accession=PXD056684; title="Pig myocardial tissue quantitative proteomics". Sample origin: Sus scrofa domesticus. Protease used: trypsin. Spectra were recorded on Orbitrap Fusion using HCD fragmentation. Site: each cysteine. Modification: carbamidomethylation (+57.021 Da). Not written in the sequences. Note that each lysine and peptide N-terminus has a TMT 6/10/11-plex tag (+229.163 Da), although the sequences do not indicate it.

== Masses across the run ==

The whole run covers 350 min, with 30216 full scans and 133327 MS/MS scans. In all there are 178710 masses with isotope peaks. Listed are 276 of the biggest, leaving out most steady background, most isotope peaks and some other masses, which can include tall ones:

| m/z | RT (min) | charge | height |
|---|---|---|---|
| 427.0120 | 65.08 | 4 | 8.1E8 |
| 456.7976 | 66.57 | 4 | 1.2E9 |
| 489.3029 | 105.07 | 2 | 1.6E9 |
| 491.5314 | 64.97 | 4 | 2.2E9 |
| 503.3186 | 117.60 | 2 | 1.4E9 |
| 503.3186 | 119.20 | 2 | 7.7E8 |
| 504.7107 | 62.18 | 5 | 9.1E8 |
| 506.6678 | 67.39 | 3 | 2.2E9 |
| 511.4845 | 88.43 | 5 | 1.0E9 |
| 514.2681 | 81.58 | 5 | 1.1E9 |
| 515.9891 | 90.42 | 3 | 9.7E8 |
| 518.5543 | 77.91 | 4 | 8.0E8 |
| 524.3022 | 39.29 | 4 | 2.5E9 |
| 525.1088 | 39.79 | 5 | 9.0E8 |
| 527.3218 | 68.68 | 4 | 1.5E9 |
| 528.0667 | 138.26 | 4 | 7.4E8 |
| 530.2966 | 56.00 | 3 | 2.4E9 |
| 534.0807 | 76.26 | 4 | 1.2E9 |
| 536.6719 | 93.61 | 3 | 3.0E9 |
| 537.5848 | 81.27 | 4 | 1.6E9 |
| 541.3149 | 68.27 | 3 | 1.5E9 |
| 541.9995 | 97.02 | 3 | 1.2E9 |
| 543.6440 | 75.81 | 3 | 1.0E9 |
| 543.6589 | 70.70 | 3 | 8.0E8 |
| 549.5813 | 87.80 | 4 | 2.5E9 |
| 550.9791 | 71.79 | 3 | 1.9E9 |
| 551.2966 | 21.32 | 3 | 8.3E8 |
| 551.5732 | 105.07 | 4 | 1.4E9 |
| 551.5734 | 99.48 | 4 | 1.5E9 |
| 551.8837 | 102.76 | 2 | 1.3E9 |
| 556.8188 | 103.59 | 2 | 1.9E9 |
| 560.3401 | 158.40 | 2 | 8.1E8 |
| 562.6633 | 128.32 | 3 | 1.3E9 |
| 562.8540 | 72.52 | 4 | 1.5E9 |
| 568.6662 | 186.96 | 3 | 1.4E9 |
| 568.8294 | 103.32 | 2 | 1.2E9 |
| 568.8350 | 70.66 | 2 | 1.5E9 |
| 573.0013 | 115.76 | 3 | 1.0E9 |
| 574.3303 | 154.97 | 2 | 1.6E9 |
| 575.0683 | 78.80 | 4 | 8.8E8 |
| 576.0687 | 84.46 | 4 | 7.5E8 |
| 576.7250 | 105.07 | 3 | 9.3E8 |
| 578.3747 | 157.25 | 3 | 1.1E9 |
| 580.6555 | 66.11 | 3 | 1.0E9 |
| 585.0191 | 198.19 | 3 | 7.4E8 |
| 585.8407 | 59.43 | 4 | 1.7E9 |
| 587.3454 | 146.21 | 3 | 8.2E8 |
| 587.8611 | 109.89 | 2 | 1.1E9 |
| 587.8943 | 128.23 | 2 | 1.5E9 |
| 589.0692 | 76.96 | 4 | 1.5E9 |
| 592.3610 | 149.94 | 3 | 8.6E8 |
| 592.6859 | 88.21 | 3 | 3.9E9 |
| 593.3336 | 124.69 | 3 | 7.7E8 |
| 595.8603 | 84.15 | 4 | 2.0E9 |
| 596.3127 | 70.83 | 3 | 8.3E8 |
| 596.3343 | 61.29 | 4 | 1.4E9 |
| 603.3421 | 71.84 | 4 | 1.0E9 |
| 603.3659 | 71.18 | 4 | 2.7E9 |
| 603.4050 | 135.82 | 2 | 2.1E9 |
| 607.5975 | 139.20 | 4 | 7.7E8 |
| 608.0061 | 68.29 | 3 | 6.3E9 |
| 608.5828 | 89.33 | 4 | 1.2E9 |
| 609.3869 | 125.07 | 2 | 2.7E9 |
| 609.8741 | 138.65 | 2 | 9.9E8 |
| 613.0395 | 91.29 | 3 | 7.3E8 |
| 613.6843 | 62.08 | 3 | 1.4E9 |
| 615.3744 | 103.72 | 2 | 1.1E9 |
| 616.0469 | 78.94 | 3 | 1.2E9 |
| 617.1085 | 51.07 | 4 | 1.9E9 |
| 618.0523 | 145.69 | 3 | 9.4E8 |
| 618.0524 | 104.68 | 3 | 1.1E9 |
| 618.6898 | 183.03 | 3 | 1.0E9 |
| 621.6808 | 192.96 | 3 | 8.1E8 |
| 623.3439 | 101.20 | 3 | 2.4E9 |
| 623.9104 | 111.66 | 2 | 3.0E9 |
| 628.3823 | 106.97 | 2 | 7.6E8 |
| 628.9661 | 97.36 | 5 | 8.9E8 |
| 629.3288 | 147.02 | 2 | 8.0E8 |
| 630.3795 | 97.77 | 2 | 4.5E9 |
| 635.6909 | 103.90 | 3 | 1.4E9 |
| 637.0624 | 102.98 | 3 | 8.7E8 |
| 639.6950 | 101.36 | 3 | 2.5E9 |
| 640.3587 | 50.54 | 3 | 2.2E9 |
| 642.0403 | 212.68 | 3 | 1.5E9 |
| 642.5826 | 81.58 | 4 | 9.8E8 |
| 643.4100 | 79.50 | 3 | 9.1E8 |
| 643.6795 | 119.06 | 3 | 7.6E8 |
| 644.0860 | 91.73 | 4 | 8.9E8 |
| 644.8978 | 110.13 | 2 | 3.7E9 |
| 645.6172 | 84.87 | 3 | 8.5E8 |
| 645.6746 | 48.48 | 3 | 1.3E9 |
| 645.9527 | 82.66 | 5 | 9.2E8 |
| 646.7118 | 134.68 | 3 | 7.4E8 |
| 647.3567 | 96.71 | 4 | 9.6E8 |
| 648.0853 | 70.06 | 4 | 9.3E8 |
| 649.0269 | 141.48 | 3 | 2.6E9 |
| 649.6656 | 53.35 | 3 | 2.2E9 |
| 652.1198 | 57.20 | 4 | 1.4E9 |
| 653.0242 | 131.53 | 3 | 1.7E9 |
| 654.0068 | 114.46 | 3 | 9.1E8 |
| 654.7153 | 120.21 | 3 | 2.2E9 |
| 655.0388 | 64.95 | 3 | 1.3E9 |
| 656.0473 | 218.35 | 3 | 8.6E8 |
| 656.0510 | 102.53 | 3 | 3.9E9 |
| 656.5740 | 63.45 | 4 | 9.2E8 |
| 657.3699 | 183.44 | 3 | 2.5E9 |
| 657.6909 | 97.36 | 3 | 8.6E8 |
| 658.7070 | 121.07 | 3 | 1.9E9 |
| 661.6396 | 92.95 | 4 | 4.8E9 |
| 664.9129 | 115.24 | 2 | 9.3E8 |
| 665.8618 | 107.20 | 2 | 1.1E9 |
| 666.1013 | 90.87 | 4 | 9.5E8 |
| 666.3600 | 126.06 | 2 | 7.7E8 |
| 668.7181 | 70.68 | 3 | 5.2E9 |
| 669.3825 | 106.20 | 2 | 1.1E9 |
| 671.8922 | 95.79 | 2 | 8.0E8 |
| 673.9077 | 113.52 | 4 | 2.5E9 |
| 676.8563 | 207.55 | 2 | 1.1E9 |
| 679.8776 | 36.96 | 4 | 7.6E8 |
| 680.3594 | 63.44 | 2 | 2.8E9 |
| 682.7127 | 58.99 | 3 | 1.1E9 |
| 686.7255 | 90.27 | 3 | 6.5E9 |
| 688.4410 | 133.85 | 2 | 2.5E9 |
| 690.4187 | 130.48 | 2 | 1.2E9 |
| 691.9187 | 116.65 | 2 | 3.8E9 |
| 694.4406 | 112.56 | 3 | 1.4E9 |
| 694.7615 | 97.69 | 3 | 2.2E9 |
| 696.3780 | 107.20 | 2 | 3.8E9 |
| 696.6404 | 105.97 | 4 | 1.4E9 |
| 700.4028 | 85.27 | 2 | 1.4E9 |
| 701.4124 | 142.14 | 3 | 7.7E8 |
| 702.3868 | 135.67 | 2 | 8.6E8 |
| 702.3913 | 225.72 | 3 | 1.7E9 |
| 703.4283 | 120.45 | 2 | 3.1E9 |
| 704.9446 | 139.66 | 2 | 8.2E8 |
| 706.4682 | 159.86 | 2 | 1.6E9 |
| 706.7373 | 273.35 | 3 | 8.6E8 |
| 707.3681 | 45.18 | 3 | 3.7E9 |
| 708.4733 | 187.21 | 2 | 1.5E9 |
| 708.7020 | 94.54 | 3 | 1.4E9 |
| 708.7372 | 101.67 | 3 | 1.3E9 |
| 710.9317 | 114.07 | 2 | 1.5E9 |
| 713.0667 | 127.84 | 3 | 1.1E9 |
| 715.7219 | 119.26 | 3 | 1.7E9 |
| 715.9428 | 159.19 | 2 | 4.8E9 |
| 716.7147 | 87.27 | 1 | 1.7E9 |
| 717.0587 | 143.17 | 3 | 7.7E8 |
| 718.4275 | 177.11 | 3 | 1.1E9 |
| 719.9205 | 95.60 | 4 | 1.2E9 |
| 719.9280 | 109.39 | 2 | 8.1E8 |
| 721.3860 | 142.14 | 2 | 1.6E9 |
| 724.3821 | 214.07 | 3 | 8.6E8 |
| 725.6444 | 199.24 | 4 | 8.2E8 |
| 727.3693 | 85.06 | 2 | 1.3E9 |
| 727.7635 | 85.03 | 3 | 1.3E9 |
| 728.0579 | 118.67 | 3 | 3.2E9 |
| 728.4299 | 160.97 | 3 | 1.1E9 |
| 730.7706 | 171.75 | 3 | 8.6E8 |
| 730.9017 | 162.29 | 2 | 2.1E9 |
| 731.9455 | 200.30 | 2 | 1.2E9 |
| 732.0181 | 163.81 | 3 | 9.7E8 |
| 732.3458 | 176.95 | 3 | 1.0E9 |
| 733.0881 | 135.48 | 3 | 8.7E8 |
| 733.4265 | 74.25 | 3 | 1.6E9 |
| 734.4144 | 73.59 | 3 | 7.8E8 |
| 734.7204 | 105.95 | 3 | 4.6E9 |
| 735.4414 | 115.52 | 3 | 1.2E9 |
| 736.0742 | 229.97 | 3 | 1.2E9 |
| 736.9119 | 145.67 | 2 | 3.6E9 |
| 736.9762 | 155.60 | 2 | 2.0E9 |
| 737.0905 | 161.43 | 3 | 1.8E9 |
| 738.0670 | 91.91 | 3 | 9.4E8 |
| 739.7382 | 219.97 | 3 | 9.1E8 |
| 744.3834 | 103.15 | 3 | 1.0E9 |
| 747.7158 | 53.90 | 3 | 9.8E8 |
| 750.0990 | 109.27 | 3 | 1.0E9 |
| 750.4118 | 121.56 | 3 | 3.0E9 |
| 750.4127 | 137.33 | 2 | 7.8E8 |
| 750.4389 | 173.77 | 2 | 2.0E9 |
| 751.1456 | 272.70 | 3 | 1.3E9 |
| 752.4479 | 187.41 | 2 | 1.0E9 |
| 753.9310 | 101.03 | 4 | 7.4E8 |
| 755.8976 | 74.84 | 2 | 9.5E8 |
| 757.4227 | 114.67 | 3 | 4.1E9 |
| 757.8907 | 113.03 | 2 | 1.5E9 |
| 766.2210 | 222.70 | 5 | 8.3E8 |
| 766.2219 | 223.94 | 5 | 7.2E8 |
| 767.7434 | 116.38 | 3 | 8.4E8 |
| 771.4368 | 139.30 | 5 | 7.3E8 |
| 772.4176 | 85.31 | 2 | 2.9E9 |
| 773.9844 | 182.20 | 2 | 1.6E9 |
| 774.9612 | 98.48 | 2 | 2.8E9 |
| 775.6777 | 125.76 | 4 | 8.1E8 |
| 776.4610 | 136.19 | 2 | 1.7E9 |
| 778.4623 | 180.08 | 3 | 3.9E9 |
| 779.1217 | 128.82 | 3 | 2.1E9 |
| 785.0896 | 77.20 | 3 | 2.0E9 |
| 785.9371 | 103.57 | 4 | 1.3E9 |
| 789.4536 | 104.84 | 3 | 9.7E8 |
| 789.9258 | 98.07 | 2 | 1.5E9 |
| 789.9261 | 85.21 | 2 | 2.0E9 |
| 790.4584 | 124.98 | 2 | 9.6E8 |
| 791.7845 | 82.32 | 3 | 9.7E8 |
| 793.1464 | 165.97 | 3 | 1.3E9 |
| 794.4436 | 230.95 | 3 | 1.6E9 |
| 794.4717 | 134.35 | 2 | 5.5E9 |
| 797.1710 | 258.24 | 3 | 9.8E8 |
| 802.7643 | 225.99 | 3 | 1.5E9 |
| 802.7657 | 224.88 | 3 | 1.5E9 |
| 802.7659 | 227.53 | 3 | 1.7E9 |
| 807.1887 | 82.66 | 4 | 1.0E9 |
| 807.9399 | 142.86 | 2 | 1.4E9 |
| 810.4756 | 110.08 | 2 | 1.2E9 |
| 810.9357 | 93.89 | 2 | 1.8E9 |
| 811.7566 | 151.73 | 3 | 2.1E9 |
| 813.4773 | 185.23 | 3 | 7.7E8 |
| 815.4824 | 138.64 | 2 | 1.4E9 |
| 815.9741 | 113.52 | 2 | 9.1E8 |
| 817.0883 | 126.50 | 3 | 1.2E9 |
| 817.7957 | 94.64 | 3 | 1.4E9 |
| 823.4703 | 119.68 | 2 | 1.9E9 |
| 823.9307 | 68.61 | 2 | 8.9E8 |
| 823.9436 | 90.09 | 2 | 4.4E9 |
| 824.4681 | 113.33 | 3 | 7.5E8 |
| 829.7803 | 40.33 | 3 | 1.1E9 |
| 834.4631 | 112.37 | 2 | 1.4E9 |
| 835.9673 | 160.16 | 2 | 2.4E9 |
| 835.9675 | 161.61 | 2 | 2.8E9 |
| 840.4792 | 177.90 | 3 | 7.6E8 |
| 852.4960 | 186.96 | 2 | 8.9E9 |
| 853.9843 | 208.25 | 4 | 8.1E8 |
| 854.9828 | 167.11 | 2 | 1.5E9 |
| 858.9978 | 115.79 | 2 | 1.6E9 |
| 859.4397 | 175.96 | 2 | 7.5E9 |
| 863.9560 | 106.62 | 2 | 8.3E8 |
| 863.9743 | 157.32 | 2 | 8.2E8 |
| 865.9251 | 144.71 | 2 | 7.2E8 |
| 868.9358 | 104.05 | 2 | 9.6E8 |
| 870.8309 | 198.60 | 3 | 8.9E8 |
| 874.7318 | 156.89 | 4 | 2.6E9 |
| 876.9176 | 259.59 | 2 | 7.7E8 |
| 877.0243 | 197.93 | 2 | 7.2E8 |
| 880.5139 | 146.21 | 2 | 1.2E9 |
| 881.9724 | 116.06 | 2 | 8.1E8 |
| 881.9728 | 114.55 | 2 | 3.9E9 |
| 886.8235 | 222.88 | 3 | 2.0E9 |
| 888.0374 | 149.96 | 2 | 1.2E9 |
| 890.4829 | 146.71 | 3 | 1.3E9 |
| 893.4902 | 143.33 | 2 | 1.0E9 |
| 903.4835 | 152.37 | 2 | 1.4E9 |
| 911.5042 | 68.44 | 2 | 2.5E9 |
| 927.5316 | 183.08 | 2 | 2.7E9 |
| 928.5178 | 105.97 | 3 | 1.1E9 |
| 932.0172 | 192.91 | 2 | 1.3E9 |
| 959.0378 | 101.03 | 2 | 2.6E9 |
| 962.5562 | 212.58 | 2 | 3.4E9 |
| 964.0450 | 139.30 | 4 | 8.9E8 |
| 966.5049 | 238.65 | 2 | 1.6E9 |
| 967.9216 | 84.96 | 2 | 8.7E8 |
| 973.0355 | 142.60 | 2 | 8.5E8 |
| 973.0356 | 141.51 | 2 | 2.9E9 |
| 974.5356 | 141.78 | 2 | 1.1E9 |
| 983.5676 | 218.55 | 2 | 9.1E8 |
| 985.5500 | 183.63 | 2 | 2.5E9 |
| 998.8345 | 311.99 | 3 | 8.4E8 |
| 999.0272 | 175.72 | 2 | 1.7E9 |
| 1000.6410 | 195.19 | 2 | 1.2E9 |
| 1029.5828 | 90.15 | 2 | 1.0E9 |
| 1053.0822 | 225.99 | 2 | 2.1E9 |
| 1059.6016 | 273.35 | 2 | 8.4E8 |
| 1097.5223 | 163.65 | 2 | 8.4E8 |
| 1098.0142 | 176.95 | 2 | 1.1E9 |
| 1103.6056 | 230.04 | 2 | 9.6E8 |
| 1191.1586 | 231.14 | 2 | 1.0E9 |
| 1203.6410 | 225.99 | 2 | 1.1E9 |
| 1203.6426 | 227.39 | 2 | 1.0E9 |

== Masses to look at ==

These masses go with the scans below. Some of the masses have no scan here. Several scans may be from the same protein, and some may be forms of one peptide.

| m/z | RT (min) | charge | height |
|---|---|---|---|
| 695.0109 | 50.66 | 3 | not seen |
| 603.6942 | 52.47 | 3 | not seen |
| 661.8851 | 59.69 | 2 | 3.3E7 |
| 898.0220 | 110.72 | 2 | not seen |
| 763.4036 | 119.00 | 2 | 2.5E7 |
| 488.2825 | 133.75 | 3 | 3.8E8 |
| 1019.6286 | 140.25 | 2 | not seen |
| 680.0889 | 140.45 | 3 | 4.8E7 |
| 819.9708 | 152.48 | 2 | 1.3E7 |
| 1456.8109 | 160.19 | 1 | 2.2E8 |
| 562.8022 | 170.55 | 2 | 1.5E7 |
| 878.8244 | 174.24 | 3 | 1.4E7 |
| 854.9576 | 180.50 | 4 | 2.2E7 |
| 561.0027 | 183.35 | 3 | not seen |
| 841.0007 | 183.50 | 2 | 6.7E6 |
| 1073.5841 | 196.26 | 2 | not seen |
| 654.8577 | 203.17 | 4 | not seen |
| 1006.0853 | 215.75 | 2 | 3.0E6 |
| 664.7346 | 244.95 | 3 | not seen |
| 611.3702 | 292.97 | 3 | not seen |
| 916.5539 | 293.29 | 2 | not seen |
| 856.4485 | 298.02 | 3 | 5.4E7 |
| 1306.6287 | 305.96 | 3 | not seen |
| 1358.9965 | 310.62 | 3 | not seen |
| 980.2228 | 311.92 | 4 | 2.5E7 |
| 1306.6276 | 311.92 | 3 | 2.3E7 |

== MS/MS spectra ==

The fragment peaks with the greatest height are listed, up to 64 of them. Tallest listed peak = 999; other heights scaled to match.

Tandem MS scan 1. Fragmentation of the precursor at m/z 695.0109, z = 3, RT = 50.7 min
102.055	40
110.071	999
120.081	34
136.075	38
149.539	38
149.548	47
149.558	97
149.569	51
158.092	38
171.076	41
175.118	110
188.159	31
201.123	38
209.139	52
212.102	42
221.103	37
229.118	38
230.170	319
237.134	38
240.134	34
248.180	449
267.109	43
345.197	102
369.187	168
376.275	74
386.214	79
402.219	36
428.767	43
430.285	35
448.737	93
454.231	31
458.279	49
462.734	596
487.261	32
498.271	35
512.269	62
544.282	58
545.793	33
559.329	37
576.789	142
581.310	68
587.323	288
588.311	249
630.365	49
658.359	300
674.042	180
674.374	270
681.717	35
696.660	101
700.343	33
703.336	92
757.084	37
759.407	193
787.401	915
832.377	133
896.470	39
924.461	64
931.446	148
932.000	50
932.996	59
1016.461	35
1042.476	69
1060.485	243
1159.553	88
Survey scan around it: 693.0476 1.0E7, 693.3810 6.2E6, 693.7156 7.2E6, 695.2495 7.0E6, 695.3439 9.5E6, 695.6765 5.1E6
Fragment ions:
  110.071 imm H
  787.401 b(5)
  462.734 b(6)(2+)
  230.170 whole tag
  658.359 b(4)
  587.323 b(3)
  588.311 y(5)
  1060.485 y(9)
  759.407 a(5)
  369.187 y(3)-NH3
  931.446 y(8)
  576.789 b(8)(2+)
  832.377 y(7)
  175.118 y(1)
  345.197 b(1)
  703.336 y(6)
  1159.553 y(10)
  386.214 y(3)
  1042.476 y(9)-H2O
  924.461 b(6)
  512.269 b(7)(2+)
  209.139 int(HV-CO)
  630.365 a(4)
  458.279 b(2)
  267.109 int(EH)
  212.102 int(PN)
  102.055 imm E
  896.470 a(6)
  229.118 int(VE)
  201.123 int(VE-CO)
  158.092 y(1)-NH3
  237.134 int(HV)
  559.329 a(3)
  430.285 a(2)
  487.261 y(4)
Top candidate: DLEAEHVEVEDTTPNR, probability 0.99

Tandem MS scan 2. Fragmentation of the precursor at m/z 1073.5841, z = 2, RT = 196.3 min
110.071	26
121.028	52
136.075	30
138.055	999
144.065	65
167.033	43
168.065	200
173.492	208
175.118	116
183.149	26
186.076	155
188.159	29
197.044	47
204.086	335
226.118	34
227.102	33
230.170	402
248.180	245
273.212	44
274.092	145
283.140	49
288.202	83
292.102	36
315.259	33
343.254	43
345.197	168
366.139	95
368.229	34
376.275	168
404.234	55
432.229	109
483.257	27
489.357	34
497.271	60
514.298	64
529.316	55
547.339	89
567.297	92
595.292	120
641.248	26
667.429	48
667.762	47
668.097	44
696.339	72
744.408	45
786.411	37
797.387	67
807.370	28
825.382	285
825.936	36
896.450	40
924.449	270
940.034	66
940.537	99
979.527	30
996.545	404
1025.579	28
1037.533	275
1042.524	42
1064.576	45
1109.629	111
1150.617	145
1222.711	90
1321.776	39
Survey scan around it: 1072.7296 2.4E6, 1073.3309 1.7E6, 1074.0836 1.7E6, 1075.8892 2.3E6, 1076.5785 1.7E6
Fragment ions:
  996.545 y(9)
  230.170 whole tag
  825.382 b(5)
  1037.533 b(7)
  924.449 b(6)
  345.197 b(1)
  1150.617 b(8)
  595.292 b(3)
  175.118 y(1)
  1109.629 y(10)
  432.229 b(2)
  567.297 a(3)
  1222.711 y(11)
  288.202 y(2)
  696.339 b(4)
  797.387 a(5)
  514.298 y(4)
  497.271 y(4)-NH3
  404.234 a(2)
  1064.576 parent-H2O(2+)
  896.450 a(6)
  1321.776 y(12)
  786.411 y(7)
  136.075 imm Y
  979.527 y(9)-NH3
  807.370 b(5)-H2O
  483.257 int(PLGSQ)
Top candidate: DSYTEVLLPLGSQPELR, probability 0.99

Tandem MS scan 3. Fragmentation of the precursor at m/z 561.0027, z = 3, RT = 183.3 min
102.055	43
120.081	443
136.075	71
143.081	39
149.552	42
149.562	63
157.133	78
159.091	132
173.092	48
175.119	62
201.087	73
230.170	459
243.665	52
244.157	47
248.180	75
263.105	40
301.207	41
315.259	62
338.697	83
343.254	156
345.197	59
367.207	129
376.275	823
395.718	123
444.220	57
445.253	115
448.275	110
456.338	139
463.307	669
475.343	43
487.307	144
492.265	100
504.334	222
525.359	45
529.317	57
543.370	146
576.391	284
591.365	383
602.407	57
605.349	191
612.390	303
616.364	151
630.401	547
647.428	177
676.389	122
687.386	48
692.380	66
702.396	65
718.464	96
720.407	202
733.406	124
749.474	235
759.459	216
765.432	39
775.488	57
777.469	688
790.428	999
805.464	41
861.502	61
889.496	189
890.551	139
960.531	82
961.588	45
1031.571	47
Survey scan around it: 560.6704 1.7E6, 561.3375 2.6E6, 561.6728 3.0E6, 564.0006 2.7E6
Fragment ions:
  376.275 y(1)
  777.469 b(5)
  630.401 b(4)
  230.170 whole tag
  120.081 imm F
  591.365 y(3)
  612.390 b(4)-H2O
  749.474 a(5)
  504.334 y(2)
  759.459 b(5)-H2O
  720.407 y(4)
  343.254 b(1)
  543.370 b(3)
  487.307 y(2)-NH3
  456.338 b(2)
  890.551 b(6)
  201.087 int(AE)
  702.396 y(4)-H2O
  315.259 a(1)
  602.407 a(4)
  173.092 int(AE-CO)
  244.157 y(2)-NH3(2+)
  525.359 b(3)-H2O
  961.588 b(7)
  102.055 imm E
Top candidate: LLSSFLAESQK, probability 0.99
Probable second peptide in the scan: DFLAGGVAAAISK [z=3] - y(2) 463.307, b(2) 492.265, y(3) 576.391, b(3) 605.349, y(4) 647.428, b(4) 676.389, y(5) 718.464, b(5) 733.406, b(6) 790.428, b(7) 889.496, b(8) 960.531, b(9) 1031.571

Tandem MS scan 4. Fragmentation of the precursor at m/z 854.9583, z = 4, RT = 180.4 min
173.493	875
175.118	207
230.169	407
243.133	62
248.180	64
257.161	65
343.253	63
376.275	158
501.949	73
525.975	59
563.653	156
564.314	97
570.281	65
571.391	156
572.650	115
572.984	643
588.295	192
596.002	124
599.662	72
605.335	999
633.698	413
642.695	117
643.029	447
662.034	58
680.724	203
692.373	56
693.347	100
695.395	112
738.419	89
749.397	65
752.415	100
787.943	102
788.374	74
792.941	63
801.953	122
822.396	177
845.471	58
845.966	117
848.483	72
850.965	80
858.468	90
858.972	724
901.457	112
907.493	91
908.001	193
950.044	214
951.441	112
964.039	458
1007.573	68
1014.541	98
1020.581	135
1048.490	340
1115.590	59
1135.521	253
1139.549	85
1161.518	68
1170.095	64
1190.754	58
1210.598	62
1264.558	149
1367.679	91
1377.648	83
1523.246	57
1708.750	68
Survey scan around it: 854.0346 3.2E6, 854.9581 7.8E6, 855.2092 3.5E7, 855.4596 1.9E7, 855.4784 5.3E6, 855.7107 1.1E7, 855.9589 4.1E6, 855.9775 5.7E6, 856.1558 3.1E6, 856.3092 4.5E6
Fragment ions:
  605.335 b(12)(3+)
  858.972 b(11)(2+)
  572.984 b(11)(3+)
  964.039 b(13)(2+)
  643.029 b(13)(3+)
  230.169 whole tag
  1048.490 y(8)
  1135.521 y(9)
  175.118 y(1)
  680.724 b(14)(3+)
  908.001 b(12)(2+)+i
  822.396 y(6)
  1264.558 y(10)
  1020.581 b(14)(2+)
  801.953 b(10)(2+)
  951.441 y(7)
  693.347 y(5)
  752.415 b(9)(2+)
  564.314 y(4)
  907.493 b(12)(2+)
  1377.648 y(11)
  501.949 b(9)(3+)
  792.941 b(10)-H2O(2+)
  243.133 int(LE)
Top candidate: DSENKRPAFVNPLILESPEEEELFR, probability 0.99
Probable second peptide in the scan: GWDEALLTMSK [z=2] - y(1) 376.275, b(3) 588.295, y(4) 695.395, b(5) 788.374, b(6) 901.457, b(7) 1014.541, b(8) 1115.590

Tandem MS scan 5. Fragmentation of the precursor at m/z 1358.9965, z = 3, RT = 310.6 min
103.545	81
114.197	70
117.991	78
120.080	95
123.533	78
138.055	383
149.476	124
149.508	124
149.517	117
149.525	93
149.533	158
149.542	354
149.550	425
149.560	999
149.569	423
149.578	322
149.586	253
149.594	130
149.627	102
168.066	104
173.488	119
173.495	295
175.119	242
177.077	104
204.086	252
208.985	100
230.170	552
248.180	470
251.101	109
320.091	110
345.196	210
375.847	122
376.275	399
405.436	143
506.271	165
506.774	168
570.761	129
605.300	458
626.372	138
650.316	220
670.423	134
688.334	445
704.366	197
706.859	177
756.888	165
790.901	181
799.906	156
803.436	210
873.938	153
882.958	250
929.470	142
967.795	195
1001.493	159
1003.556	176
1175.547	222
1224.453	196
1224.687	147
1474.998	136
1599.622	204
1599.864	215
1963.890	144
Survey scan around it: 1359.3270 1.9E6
Fragment ions:
  230.170 whole tag
  605.300 y(7)
  175.119 y(1)
  1175.547 b(19)(2+)
  650.316 b(10)(2+)
  803.436 y(9)
  704.366 y(8)
  790.901 b(13)-H2O(2+)
  706.859 b(11)(2+)
  1003.556 y(11)
  506.774 b(7)(2+)+i
  506.271 b(7)(2+)
  1001.493 b(16)-NH3(2+)
  799.906 b(13)(2+)
  670.423 b(4)
  120.080 imm F
Top candidate: RLGNPEDCAGIVSFLCSEDASYITGETVVVGGGTASR with an M+1 precursor, probability 0.90

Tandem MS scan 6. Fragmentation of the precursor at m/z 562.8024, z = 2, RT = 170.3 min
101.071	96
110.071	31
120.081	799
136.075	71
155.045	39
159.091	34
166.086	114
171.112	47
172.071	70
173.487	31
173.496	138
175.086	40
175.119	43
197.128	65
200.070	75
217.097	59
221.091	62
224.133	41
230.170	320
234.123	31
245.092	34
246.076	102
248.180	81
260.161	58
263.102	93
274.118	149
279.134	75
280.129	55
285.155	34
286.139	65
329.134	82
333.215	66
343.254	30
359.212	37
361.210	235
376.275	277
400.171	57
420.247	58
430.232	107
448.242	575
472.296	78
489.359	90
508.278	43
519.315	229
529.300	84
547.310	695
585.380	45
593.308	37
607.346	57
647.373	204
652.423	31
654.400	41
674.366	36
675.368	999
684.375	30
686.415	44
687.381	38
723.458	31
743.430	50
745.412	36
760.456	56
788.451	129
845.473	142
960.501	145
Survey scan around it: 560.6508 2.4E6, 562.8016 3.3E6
Fragment ions:
  675.368 b(4)
  120.081 imm F
  547.310 b(3)
  448.242 b(2)
  230.170 whole tag
  361.210 b(1)
  519.315 a(3)
  647.373 a(4)
  845.473 b(6)
  788.451 b(5)
  166.086 y(1)
  430.232 b(2)-H2O
  101.071 imm Q
  263.102 y(2)-NH3
  529.300 b(3)-H2O
  172.071 int(GN)
  333.215 a(1)
  420.247 a(2)
  760.456 a(5)
  280.129 y(2)
  171.112 int(LG)
  285.155 int(LGN)
Top candidate: MSVQLGNF, probability 0.99

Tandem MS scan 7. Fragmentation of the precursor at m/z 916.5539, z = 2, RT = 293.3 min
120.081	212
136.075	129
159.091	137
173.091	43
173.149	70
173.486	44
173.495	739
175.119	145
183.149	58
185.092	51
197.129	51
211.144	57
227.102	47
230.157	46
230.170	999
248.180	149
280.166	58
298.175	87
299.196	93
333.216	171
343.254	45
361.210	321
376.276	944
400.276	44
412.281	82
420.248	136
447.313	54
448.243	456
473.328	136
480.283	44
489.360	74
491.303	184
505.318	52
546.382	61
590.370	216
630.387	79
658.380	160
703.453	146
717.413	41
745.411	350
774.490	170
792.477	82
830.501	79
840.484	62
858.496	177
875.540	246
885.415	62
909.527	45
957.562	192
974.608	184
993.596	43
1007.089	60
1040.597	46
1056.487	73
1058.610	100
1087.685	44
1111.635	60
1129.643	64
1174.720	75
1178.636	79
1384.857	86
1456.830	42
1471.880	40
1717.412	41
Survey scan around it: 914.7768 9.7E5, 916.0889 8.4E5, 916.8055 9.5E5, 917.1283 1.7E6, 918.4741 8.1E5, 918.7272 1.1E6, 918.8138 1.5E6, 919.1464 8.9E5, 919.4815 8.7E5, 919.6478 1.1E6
Fragment ions:
  230.170 whole tag
  376.276 y(1)
  448.243 b(2)
  745.411 b(5)
  361.210 b(1)
  875.540 y(6)
  590.370 y(3)
  957.562 b(7)
  491.303 y(2)
  974.608 y(7)
  858.496 b(6)
  333.216 a(1)
  774.490 y(5)
  658.380 b(4)
  703.453 y(4)
  420.248 a(2)
  1058.610 b(8)
  298.175 int(SPL)
  1384.857 y(11)
  630.387 a(4)
  830.501 a(6)
  1174.720 y(9)
  1129.643 b(9)
  840.484 b(6)-H2O
  1111.635 b(9)-H2O
  280.166 int(SPL-H2O)
  183.149 int(PL-CO)
  211.144 int(PL)
  185.092 int(SP)
  1040.597 b(8)-H2O
  1087.685 y(8)
  173.091 int(TA)
  1456.830 b(12)
  717.413 a(5)
  1471.880 y(12)
Top candidate: MSPLSIVTALVDK, probability 0.99

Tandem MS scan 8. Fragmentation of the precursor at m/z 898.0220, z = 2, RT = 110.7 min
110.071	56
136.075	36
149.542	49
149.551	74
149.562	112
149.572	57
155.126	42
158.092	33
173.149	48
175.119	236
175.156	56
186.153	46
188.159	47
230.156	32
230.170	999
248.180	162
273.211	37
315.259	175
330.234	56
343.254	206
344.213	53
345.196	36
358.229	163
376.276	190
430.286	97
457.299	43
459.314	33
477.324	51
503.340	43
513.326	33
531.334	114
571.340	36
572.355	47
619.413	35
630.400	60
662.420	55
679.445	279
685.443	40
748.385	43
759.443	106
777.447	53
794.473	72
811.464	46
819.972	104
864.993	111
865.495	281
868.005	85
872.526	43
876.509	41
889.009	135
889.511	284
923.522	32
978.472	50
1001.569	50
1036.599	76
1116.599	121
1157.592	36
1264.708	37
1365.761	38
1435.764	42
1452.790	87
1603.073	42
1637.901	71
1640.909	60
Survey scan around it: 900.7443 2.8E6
Fragment ions:
  230.170 whole tag
  889.511 parent-NH3(2+)
  679.445 y(3)
  175.119 y(1)
  343.254 b(1)
  315.259 a(1)
  889.009 parent-H2O(2+)
  1116.599 b(8)
  531.334 b(3)
  759.443 b(5)
  430.286 b(2)
  1452.790 y(10)
  1036.599 y(6)
  794.473 y(4)
  630.400 b(4)
  662.420 y(3)-NH3
  777.447 y(4)-NH3
  1001.569 b(7)
  872.526 b(6)
  503.340 a(3)
  1435.764 y(10)-NH3
  1365.761 y(9)
  1264.708 y(8)
  513.326 b(3)-H2O
  158.092 y(1)-NH3
  923.522 y(5)
Top candidate: ISTVELEDFKR, probability 0.99

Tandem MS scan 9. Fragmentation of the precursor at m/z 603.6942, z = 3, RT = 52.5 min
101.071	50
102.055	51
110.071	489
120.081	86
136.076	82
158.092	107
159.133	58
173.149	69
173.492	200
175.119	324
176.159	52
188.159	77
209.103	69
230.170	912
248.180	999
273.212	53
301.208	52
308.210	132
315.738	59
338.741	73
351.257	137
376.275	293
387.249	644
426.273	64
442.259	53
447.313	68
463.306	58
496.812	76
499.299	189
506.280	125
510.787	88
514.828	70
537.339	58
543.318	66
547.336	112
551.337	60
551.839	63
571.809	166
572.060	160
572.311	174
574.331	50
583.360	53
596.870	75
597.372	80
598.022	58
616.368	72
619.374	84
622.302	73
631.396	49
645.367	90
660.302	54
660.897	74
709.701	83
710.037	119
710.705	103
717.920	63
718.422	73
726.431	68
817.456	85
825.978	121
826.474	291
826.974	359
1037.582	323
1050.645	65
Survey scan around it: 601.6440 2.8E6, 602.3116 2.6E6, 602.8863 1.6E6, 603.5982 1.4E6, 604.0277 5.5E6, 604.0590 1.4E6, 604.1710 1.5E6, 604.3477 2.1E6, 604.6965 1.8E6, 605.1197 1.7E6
Fragment ions:
  230.170 whole tag
  175.119 y(1)
  547.336 b(5)(2+)
  158.092 y(1)-NH3
  817.456 y(7)
  136.076 imm Y
  597.372 b(6)(2+)+i
  496.812 b(4)(2+)
  596.870 b(6)(2+)
  660.897 b(7)(2+)
  718.422 b(8)(2+)+i
  717.920 b(8)(2+)
  598.022 parent-NH3(3+)
  102.055 imm E
  101.071 imm Q
Top candidate: EKYLTVQNTVR, probability 0.90

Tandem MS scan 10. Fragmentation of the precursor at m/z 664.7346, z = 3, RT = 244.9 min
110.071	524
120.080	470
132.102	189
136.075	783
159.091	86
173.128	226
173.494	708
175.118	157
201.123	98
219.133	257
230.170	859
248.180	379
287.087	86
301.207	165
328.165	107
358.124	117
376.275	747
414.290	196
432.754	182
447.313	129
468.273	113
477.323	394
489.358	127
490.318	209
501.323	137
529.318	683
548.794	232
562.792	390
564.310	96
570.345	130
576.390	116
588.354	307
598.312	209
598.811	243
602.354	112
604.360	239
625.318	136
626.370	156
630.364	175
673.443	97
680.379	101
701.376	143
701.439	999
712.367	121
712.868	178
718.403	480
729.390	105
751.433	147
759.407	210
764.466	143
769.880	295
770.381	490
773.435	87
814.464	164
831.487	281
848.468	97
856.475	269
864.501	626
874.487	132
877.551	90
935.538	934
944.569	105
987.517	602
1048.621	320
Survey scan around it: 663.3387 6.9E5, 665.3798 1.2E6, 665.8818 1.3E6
Fragment ions:
  701.439 b(5)
  935.538 b(7)
  230.170 whole tag
  136.075 imm Y
  376.275 y(1)
  864.501 b(6)
  718.403 y(4)
  1048.621 b(8)
  588.354 b(4)
  831.487 y(5)
  604.360 y(3)
  490.318 y(2)
  814.464 y(5)-NH3
  701.376 y(4)-NH3
  501.323 b(3)
  570.345 b(4)-H2O
  944.569 y(6)
  673.443 a(5)
Top candidate: GLTSLYALILNNNK, probability 0.99
Probable second peptide in the scan: ALDPFTVPSPPTSLEITSVTK [z=4] - b(2) 414.290, y(2) 477.323, b(3) 529.318, y(3) 576.390, b(4) 626.370, y(5) 764.466, b(5) 773.435, b(6) 874.487, y(6) 877.551

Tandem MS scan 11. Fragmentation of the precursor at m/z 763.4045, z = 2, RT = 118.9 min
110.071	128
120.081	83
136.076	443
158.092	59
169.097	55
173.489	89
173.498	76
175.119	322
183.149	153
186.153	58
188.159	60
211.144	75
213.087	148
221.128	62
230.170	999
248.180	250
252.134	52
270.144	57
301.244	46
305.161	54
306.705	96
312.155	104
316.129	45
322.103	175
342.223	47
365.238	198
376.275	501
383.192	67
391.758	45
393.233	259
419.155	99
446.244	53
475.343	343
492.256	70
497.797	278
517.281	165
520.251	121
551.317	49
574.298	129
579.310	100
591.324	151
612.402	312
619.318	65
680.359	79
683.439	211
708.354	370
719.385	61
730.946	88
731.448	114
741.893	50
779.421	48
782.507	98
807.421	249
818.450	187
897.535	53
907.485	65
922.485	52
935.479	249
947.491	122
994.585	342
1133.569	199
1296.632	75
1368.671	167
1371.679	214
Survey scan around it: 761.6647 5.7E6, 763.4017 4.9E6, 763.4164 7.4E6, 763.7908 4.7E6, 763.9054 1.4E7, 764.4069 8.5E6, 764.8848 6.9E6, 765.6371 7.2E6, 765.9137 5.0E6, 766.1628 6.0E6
Fragment ions:
  230.170 whole tag
  136.076 imm Y
  708.354 b(3)
  175.119 y(1)
  393.233 b(1)
  807.421 b(4)
  935.479 b(5)
  1133.569 y(9)
  365.238 a(1)
  818.450 y(7)
  591.324 y(5)
  574.298 y(5)-NH3
  947.491 y(8)
  579.310 b(2)
  120.081 imm F
  680.359 a(3)
  907.485 a(5)
  719.385 y(6)
  158.092 y(1)-NH3
  270.144 int(PAT)
  305.161 y(2)-NH3
  252.134 int(PAT-H2O)
  551.317 a(2)
Top candidate: YWEVQPATFR, probability 0.99

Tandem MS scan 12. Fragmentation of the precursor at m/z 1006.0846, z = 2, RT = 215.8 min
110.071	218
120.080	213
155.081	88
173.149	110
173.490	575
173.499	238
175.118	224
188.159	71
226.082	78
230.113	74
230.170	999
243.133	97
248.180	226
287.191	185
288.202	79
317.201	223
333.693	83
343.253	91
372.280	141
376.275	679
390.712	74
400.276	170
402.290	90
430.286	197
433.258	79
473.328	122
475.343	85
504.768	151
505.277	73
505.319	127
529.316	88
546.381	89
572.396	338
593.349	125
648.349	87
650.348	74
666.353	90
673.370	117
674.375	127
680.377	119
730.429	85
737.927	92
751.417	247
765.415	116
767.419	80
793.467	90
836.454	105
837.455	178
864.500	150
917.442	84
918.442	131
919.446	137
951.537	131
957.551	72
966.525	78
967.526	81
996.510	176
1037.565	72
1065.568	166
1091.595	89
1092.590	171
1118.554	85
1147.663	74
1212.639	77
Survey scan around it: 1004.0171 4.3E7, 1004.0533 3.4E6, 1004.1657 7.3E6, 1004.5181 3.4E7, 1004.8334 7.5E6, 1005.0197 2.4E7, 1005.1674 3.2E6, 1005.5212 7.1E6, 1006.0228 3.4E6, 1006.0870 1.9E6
Fragment ions:
  230.170 whole tag
  376.275 y(1)
  572.396 y(3)
  751.417 b(5)
  317.201 b(1)
  120.080 imm F
  430.286 b(2)
  864.500 b(6)
  951.537 b(7)
  593.349 b(3)
  680.377 b(4)
  402.290 a(2)
  475.343 y(2)
  1147.663 y(8)
Top candidate: SLYSAISLFNNPVK, probability 0.99

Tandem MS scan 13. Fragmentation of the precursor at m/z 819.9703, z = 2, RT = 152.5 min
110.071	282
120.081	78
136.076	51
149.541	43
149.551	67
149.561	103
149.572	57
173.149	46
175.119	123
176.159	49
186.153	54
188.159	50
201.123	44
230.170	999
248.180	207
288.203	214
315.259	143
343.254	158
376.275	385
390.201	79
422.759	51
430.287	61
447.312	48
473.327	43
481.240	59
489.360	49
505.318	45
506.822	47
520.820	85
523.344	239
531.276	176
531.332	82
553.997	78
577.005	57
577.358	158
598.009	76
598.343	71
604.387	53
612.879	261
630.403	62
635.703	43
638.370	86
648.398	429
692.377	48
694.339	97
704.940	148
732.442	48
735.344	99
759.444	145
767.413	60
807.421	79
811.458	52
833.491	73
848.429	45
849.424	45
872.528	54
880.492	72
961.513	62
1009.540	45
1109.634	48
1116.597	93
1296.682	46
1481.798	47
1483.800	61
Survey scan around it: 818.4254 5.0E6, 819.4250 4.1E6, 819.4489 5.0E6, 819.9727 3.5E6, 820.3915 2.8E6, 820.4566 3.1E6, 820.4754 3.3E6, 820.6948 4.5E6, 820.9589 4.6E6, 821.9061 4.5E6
Relative to scan 8, this peptide measures about 156.10 Da lighter. The peaks in common include scan 8's b(1), b(2), b(3), b(4), b(5), b(6) and b(8). Moved by the same mass: that scan's y(3) to 523.344 (y(2) here), y(4) to 638.370 (y(3) here), y(5) to 767.413 (y(4) here), y(6) to 880.492 (y(5) here), y(10) to 1296.682 (y(9) here).
Fragment ions:
  230.170 whole tag
  376.275 y(1)
  523.344 y(2)
  343.254 b(1)
  759.444 b(5)
  315.259 a(1)
  1116.597 b(8)
  638.370 y(3)
  531.332 b(3)
  120.081 imm F
  880.492 y(5)
  630.403 b(4)
  430.287 b(2)
  767.413 y(4)
  872.528 b(6)
  811.458 parent-NH3(2+)
  1296.682 y(9)
  1009.540 y(6)
Top candidate: ISTVELEDFK, probability 0.99

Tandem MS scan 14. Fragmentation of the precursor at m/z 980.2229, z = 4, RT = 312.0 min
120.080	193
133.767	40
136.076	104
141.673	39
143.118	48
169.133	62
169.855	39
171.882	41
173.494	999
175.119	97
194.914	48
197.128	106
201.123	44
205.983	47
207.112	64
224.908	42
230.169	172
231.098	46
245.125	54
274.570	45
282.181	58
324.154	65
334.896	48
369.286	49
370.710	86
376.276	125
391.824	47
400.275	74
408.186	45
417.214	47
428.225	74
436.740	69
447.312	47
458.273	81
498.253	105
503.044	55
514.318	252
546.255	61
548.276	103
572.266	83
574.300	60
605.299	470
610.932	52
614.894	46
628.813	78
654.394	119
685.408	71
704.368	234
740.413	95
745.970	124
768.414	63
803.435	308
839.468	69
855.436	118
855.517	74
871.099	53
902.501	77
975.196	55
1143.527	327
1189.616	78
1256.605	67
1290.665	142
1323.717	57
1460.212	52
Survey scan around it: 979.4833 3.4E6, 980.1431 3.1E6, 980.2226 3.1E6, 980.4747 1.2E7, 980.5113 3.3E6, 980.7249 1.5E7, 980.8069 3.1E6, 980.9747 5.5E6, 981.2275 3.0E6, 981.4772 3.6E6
Fragment ions:
  605.299 y(7)
  1143.527 b(9)
  803.435 y(9)
  514.318 b(3)
  704.368 y(8)
  120.080 imm F
  230.169 whole tag
  1290.665 y(14)
  855.436 b(6)
  136.076 imm Y
  548.276 y(6)
  175.119 y(1)
  740.413 b(5)
  1189.616 y(13)
  902.501 y(10)
  400.275 b(2)
  1256.605 b(10)
  245.125 y(2)-NH3
  231.098 int(ET)
  201.123 int(TV)
Top candidate: LGNPEDCAGIVSFLCSEDASYITGETVVVGGGTASR, probability 0.90

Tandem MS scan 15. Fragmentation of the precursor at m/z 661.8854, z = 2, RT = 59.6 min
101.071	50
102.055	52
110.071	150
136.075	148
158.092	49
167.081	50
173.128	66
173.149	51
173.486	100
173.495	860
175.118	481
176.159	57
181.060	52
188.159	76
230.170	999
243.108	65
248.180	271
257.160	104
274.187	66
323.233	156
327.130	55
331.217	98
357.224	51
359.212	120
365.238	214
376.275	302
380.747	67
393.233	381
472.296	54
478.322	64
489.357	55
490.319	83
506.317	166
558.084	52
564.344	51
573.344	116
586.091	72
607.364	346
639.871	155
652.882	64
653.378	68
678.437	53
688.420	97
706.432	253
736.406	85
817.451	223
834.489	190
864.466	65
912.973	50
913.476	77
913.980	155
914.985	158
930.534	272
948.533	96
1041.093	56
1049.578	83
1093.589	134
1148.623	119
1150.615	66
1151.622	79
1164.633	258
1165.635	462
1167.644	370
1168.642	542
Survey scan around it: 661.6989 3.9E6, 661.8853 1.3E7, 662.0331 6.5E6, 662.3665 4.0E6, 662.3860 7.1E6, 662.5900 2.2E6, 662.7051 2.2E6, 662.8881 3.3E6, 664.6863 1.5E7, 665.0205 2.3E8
Fragment ions:
  230.170 whole tag
  175.118 y(1)
  393.233 b(1)
  607.364 b(3)
  930.534 y(8)
  706.432 b(4)
  817.451 y(7)
  365.238 a(1)
  834.489 b(5)
  506.317 b(2)
  136.075 imm Y
  257.160 y(2)-NH3
  688.420 b(4)-H2O
  948.533 b(6)
  1049.578 b(7)
  653.378 parent-H2O(2+)+i
  274.187 y(2)
  478.322 a(2)
  652.882 parent-H2O(2+)
  678.437 a(4)
  357.224 y(3)-H2O
  101.071 imm Q
  158.092 y(1)-NH3
Top candidate: YLTVQNTVR, probability 0.99

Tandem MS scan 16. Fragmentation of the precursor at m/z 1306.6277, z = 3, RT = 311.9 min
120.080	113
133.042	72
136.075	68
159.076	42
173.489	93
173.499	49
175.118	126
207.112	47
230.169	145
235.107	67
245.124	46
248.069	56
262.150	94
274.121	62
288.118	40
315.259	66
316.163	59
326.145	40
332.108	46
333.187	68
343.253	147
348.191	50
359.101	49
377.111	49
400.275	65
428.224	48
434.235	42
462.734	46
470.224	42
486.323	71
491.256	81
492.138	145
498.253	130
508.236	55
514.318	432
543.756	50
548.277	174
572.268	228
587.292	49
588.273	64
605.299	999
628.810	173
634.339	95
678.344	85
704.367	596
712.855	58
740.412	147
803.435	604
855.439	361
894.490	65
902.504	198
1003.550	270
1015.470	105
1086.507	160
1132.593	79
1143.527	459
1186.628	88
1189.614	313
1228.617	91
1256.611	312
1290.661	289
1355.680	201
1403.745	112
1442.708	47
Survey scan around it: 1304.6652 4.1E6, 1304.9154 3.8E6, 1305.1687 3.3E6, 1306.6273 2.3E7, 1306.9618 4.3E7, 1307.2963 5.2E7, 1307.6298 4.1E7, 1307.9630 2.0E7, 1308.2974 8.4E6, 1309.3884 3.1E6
The same neutral mass as scan 14, at another charge and at about the same time. Shared peaks include scan 14's y(1), y(6), y(7), y(8), y(9), y(10), y(13) and y(14).
Fragment ions:
  605.299 y(7)
  803.435 y(9)
  704.367 y(8)
  1143.527 b(9)
  514.318 b(3)
  855.439 b(6)
  1189.614 y(13)
  1256.611 b(10)
  1290.661 y(14)
  1003.550 y(11)
  1355.680 b(11)
  902.504 y(10)
  548.277 y(6)
  1086.507 b(8)
  343.253 b(1)
  740.412 b(5)
  230.169 whole tag
  492.138 int(CSED)
  175.118 y(1)
  120.080 imm F
  1403.745 y(15)
  1015.470 b(7)
  262.150 y(2)
  1228.617 a(10)
  491.256 y(5)
  1132.593 y(12)
  133.042 imm C(cam)
  486.323 a(3)
  333.187 y(3)
  136.075 imm Y
  235.107 int(SF)
  315.259 a(1)
  400.275 b(2)
  588.273 y(7)-NH3
  274.121 int(LC)
  316.163 y(3)-NH3
  248.069 int(CS)
  348.191 int(SFL)
  587.292 y(7)-H2O
  377.111 int(CSE)
  359.101 int(CSE-H2O)
  207.112 int(SF-CO)
  1442.708 b(12)
  332.108 int(SED)
  245.124 y(2)-NH3
  159.076 int(AS)
  434.235 y(4)
  288.118 int(TGE)
Top candidate: LGNPEDCAGIVSFLCSEDASYITGETVVVGGGTASR, probability 0.99

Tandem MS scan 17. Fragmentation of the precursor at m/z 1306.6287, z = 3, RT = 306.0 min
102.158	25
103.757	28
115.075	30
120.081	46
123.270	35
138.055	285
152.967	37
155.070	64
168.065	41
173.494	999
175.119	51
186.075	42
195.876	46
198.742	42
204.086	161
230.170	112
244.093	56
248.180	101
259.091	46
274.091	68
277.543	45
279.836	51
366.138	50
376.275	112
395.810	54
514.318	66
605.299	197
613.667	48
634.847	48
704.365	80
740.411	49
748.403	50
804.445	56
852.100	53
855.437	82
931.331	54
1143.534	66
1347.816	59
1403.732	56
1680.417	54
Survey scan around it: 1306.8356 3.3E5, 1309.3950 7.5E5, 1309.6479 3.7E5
The same neutral mass as scan 14, at another charge, but 6 min earlier. Shared peaks include scan 14's b(3), b(5), b(6), b(9), y(1), y(7) and y(8).
Fragment ions:
  605.299 y(7)
  230.170 whole tag
  855.437 b(6)
  704.365 y(8)
  1143.534 b(9)
  514.318 b(3)
  1403.732 y(15)
  175.119 y(1)
  740.411 b(5)
  120.081 imm F
Top candidate: LGNPEDCAGIVSFLCSEDASYITGETVVVGGGTASR, probability 0.60

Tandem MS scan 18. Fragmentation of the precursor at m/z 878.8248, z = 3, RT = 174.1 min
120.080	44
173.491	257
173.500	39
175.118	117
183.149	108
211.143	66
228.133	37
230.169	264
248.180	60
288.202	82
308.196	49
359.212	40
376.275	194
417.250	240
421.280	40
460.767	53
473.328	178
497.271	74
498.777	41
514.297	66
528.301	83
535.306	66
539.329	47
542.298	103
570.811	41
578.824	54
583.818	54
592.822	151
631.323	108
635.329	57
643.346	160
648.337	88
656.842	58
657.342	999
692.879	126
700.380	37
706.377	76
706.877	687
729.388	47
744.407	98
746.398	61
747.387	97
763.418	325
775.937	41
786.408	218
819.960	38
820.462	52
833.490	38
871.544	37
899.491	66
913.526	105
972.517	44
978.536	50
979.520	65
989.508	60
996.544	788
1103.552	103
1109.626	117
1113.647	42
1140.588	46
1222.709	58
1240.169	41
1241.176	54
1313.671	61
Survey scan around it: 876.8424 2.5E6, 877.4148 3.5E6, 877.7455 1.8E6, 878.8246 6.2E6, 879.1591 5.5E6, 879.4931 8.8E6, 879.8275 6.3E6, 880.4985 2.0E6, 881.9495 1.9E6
Against scan 2, this peptide measures about 488.30 Da heavier. Shared peaks include that scan's y(1), y(2), y(4), y(7), y(9), y(10) and y(11). Shifted by that mass: scan 2's b(1) to 833.490 (b(3) here), b(5) to 1313.671 (b(7) here).
Fragment ions:
  657.342 b(7)(2+)
  996.544 y(9)
  706.877 b(8)(2+)
  763.418 b(9)(2+)
  230.169 whole tag
  786.408 y(7)
  592.822 b(6)(2+)
  1109.626 y(10)
  175.118 y(1)
  183.149 int(LP-CO)
  542.298 b(5)(2+)
  648.337 b(7)-H2O(2+)
  288.202 y(2)
  497.271 y(4)-NH3
  514.297 y(4)
  899.491 y(8)
  211.143 int(LP)
  979.520 y(9)-NH3
  1313.671 b(7)
  1222.709 y(11)
  583.818 b(6)-H2O(2+)
  460.767 b(4)(2+)
  820.462 b(10)(2+)+i
  978.536 y(9)-H2O
  729.388 y(6)
  498.777 y(9)(2+)
  833.490 b(3)
  819.960 b(10)(2+)
Top candidate: MKDSYTEVLLPLGSQPELR, probability 0.99
Probable second peptide in the scan: AAYPDLENPPLIVTPSQQPK [z=3] - y(1) 376.275, y(2) 473.328, b(3) 535.306, b(5) 747.387, y(6) 913.526, b(7) 989.508, b(8) 1103.552, y(8) 1113.647

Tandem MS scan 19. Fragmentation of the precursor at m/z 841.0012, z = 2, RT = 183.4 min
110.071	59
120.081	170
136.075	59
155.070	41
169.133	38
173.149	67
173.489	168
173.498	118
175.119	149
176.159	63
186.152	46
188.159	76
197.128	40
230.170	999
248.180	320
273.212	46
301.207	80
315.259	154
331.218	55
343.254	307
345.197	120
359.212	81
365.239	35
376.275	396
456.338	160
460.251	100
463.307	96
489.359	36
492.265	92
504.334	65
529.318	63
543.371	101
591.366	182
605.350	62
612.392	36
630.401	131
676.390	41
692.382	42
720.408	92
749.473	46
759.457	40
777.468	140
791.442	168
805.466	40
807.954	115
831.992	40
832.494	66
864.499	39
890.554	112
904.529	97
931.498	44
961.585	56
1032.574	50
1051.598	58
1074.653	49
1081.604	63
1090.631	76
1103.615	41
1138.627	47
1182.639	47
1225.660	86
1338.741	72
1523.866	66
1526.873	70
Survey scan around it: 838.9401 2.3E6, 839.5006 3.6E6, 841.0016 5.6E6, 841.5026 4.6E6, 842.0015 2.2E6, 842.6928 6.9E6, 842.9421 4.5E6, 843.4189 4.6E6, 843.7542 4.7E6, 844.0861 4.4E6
Same neutral mass as scan 3, in a different charge state and at about the same time. Recurring here: that scan's b(4), b(5), b(6), b(7), y(1), y(2), y(3) and y(4).
Fragment ions:
  230.170 whole tag
  376.275 y(1)
  343.254 b(1)
  591.366 y(3)
  120.081 imm F
  791.442 y(5)
  456.338 b(2)
  315.259 a(1)
  777.468 b(5)
  630.401 b(4)
  890.554 b(6)
  543.371 b(3)
  904.529 y(6)
  720.408 y(4)
  1225.660 y(9)
  1090.631 b(8)
  1338.741 y(10)
  832.494 parent-NH3(2+)
  504.334 y(2)
  1051.598 y(7)
  961.585 b(7)
  1138.627 y(8)
  749.473 a(5)
  831.992 parent-H2O(2+)
  759.457 b(5)-H2O
  612.392 b(4)-H2O
Top candidate: LLSSFLAESQK, probability 0.99

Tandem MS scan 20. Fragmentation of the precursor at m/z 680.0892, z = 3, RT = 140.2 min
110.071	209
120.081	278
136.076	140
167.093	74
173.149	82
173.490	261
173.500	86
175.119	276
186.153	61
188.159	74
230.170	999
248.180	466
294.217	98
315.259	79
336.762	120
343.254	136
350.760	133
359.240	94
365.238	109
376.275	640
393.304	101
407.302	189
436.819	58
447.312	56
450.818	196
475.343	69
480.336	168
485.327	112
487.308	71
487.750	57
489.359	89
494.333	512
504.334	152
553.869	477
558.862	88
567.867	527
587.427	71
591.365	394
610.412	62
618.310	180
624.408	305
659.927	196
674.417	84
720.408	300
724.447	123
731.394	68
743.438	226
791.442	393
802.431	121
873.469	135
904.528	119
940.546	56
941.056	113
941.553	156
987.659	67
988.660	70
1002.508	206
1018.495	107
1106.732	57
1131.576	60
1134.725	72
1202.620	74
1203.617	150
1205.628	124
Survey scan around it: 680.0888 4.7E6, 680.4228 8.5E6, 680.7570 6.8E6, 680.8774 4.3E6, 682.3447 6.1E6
Relative to scan 19, the neutral mass is about 357.26 Da heavier. Shared peaks include scan 19's y(1), y(2), y(3), y(4), y(5) and y(6). Moved by the same mass: scan 19's b(4) to 987.659 (b(5) here), b(5) to 1134.725 (b(6) here).
Fragment ions:
  230.170 whole tag
  376.275 y(1)
  567.867 b(6)(2+)
  494.333 b(5)(2+)
  591.365 y(3)
  791.442 y(5)
  624.408 b(7)(2+)
  720.408 y(4)
  120.081 imm F
  659.927 b(8)(2+)
  450.818 b(4)(2+)
  407.302 b(3)(2+)
  504.334 y(2)
  350.760 b(2)(2+)
  724.447 b(9)(2+)
  904.528 y(6)
  485.327 b(5)-H2O(2+)
  294.217 b(1)(2+)
  558.862 b(6)-H2O(2+)
  674.417 parent-NH3(3+)
  1134.725 b(6)
  487.308 y(2)-NH3
  587.427 b(1)
  988.660 b(5)+i
  987.659 b(5)
  1106.732 a(6)
Top candidate: KLLSSFLAESQK, probability 0.99

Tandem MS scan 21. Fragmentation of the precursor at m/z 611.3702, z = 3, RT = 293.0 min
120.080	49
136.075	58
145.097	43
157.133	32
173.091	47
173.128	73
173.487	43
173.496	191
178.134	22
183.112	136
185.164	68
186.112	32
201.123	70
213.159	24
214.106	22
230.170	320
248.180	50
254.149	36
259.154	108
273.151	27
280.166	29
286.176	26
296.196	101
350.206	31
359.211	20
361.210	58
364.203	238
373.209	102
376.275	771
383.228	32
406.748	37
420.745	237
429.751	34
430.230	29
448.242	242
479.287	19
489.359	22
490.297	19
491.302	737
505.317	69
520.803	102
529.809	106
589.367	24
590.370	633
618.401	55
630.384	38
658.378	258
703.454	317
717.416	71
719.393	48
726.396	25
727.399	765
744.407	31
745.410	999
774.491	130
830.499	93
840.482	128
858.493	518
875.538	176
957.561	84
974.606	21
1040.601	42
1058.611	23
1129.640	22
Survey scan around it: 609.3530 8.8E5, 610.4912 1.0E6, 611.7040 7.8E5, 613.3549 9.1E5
The same neutral mass as scan 7, in a different charge state and at about the same time. Shared peaks include that scan's b(9), y(1), y(2), y(3), y(4), y(5), y(6) and y(7).
Fragment ions:
  745.410 b(5)
  376.275 y(1)
  727.399 b(5)-H2O
  491.302 y(2)
  590.370 y(3)
  858.493 b(6)
  230.170 whole tag
  703.454 y(4)
  658.378 b(4)
  448.242 b(2)
  875.538 y(6)
  183.112 int(LS-H2O)
  774.491 y(5)
  840.482 b(6)-H2O
  830.499 a(6)
  957.561 b(7)
  173.128 int(LS-CO)
  717.416 a(5)
  201.123 int(LS)
  185.164 int(IV-CO)
  361.210 b(1)
  173.091 int(TA)
  145.097 int(TA-CO)
  1040.601 b(8)-H2O
  630.384 a(4)
  430.230 b(2)-H2O
  286.176 int(TAL)
  213.159 int(IV)
  1058.611 b(8)
  1129.640 b(9)
  974.606 y(7)
Top candidate: MSPLSIVTALVDK, probability 0.99

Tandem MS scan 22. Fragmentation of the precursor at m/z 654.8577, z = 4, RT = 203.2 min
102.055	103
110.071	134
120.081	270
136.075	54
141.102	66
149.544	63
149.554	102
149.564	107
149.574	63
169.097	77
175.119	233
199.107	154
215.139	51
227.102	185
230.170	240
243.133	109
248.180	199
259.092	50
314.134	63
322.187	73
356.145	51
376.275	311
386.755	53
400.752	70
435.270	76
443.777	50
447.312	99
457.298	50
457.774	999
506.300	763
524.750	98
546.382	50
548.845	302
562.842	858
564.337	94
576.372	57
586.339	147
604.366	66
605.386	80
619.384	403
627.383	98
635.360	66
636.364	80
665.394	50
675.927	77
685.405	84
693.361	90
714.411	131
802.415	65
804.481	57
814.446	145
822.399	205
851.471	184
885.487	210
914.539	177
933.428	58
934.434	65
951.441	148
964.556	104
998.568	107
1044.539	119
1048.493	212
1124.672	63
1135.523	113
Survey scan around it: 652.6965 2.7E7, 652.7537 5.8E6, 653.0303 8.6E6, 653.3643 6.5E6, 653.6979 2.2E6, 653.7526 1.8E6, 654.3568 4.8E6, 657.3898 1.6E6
Fragment ions:
  457.774 b(6)(2+)
  562.842 b(8)(2+)
  506.300 b(7)(2+)
  619.384 b(9)(2+)
  120.081 imm F
  230.170 whole tag
  175.119 y(1)
  1048.493 y(8)
  822.399 y(6)
  227.102 int(PE)
  914.539 b(6)
  199.107 int(PE-CO)
  951.441 y(7)
  1135.523 y(9)
  243.133 int(LE)
  102.055 imm E
  524.750 y(8)(2+)
  693.361 y(5)
  675.927 b(10)(2+)
  169.097 int(PA)
  435.270 y(3)
  322.187 y(2)
  400.752 b(5)(2+)
  141.102 int(PA-CO)
  802.415 y(13)(2+)
  934.434 y(7)-H2O+i
  1124.672 b(8)
  314.134 int(ESP)
  933.428 y(7)-H2O
  356.145 int(PEE)
  215.139 int(LE-CO)
  259.092 int(EE)
Top candidate: RPAFVNPLILESPEEEELFR with an M+2 precursor, probability 0.99

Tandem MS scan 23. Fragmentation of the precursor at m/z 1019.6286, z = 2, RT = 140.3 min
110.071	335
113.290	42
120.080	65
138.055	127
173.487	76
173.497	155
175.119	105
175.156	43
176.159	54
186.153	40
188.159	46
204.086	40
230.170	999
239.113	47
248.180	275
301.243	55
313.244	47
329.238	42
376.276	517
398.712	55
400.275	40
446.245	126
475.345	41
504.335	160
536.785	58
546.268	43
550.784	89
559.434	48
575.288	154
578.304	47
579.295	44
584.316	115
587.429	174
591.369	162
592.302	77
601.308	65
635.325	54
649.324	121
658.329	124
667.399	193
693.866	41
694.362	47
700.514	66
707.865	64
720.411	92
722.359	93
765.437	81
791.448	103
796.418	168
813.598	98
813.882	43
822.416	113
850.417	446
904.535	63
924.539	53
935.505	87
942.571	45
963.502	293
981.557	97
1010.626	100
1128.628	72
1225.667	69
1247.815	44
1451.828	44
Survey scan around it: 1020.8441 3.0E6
Same neutral mass as scan 20, in a different charge state and at about the same time. Recurring here: scan 20's b(1), y(1), y(2), y(3), y(4), y(5) and y(6).
Fragment ions:
  230.170 whole tag
  376.276 y(1)
  587.429 b(1)
  591.369 y(3)
  504.335 y(2)
  791.448 y(5)
  1010.626 parent-H2O(2+)
  813.598 b(3)
  720.411 y(4)
  1225.667 y(9)
  700.514 b(2)
  120.080 imm F
  904.535 y(6)
  559.434 a(1)
  1247.815 b(7)
  1451.828 y(11)
Top candidate: KLLSSFLAESQK, probability 0.99

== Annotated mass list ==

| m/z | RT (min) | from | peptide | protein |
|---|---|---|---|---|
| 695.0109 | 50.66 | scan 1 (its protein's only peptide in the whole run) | DLEAEHVEVEDTTPNR | BOLA2 (rests on one peptide) |
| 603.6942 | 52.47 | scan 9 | EKYLTVQNTVR | ACOT9 |
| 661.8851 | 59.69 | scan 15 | YLTVQNTVR | ACOT9 |
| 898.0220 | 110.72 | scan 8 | ISTVELEDFKR | ASPN |
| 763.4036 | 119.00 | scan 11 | YWEVQPATFR | ASPN |
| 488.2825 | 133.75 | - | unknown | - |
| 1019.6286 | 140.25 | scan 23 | KLLSSFLAESQK | ACOT9 |
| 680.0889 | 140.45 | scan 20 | KLLSSFLAESQK | ACOT9 |
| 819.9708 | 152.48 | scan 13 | ISTVELEDFK | ASPN |
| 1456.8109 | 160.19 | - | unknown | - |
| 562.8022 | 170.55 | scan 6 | MSVQLGNF | ASPN |
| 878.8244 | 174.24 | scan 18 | MKDSYTEVLLPLGSQPELR | ACOT9 |
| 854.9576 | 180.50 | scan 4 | DSENKRPAFVNPLILESPEEEELFR | ACOT9 |
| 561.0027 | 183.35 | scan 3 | LLSSFLAESQK | ACOT9 |
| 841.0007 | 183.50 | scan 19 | LLSSFLAESQK | ACOT9 |
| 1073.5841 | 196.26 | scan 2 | DSYTEVLLPLGSQPELR | ACOT9 |
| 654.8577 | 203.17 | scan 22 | RPAFVNPLILESPEEEELFR with an M+2 precursor | ACOT9 |
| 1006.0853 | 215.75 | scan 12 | SLYSAISLFNNPVK | ASPN |
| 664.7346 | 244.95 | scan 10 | GLTSLYALILNNNK | ASPN |
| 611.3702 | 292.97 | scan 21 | MSPLSIVTALVDK | ACOT9 |
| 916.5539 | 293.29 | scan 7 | MSPLSIVTALVDK | ACOT9 |
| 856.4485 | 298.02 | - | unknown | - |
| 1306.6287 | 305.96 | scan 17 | LGNPEDCAGIVSFLCSEDASYITGETVVVGGGTASR (uncertain) | DHRS4, if the peptide is right |
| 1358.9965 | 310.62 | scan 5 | RLGNPEDCAGIVSFLCSEDASYITGETVVVGGGTASR with an M+1 precursor | DHRS4 |
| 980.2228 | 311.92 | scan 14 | LGNPEDCAGIVSFLCSEDASYITGETVVVGGGTASR | DHRS4 |
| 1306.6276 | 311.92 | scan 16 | LGNPEDCAGIVSFLCSEDASYITGETVVVGGGTASR | DHRS4 |

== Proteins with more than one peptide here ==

- Scans 2, 3, 4, 7, 9, 15, 18, 19, 20, 21, 22 and 23: 9 peptides of Acyl-CoA thioesterase 9 (ACOT9, A0A8W4FG64). These scans cover residues 84-95, 102-131, 158-170 and 226-250 of its 451 residues.
- Scans 5, 14 and 16: 2 peptides of Dehydrogenase/reductase SDR family member 4 (DHRS4, Q8WNV7). These scans cover residues 242-278 of its 279 residues. Scan 17 may belong here too.
- Scans 6, 8, 10, 11, 12 and 13: 6 peptides of Asporin (ASPN, A0A8D1VZA0). These scans cover residues 114-127, 243-253, 332-355 and 361-368 of its 370 residues.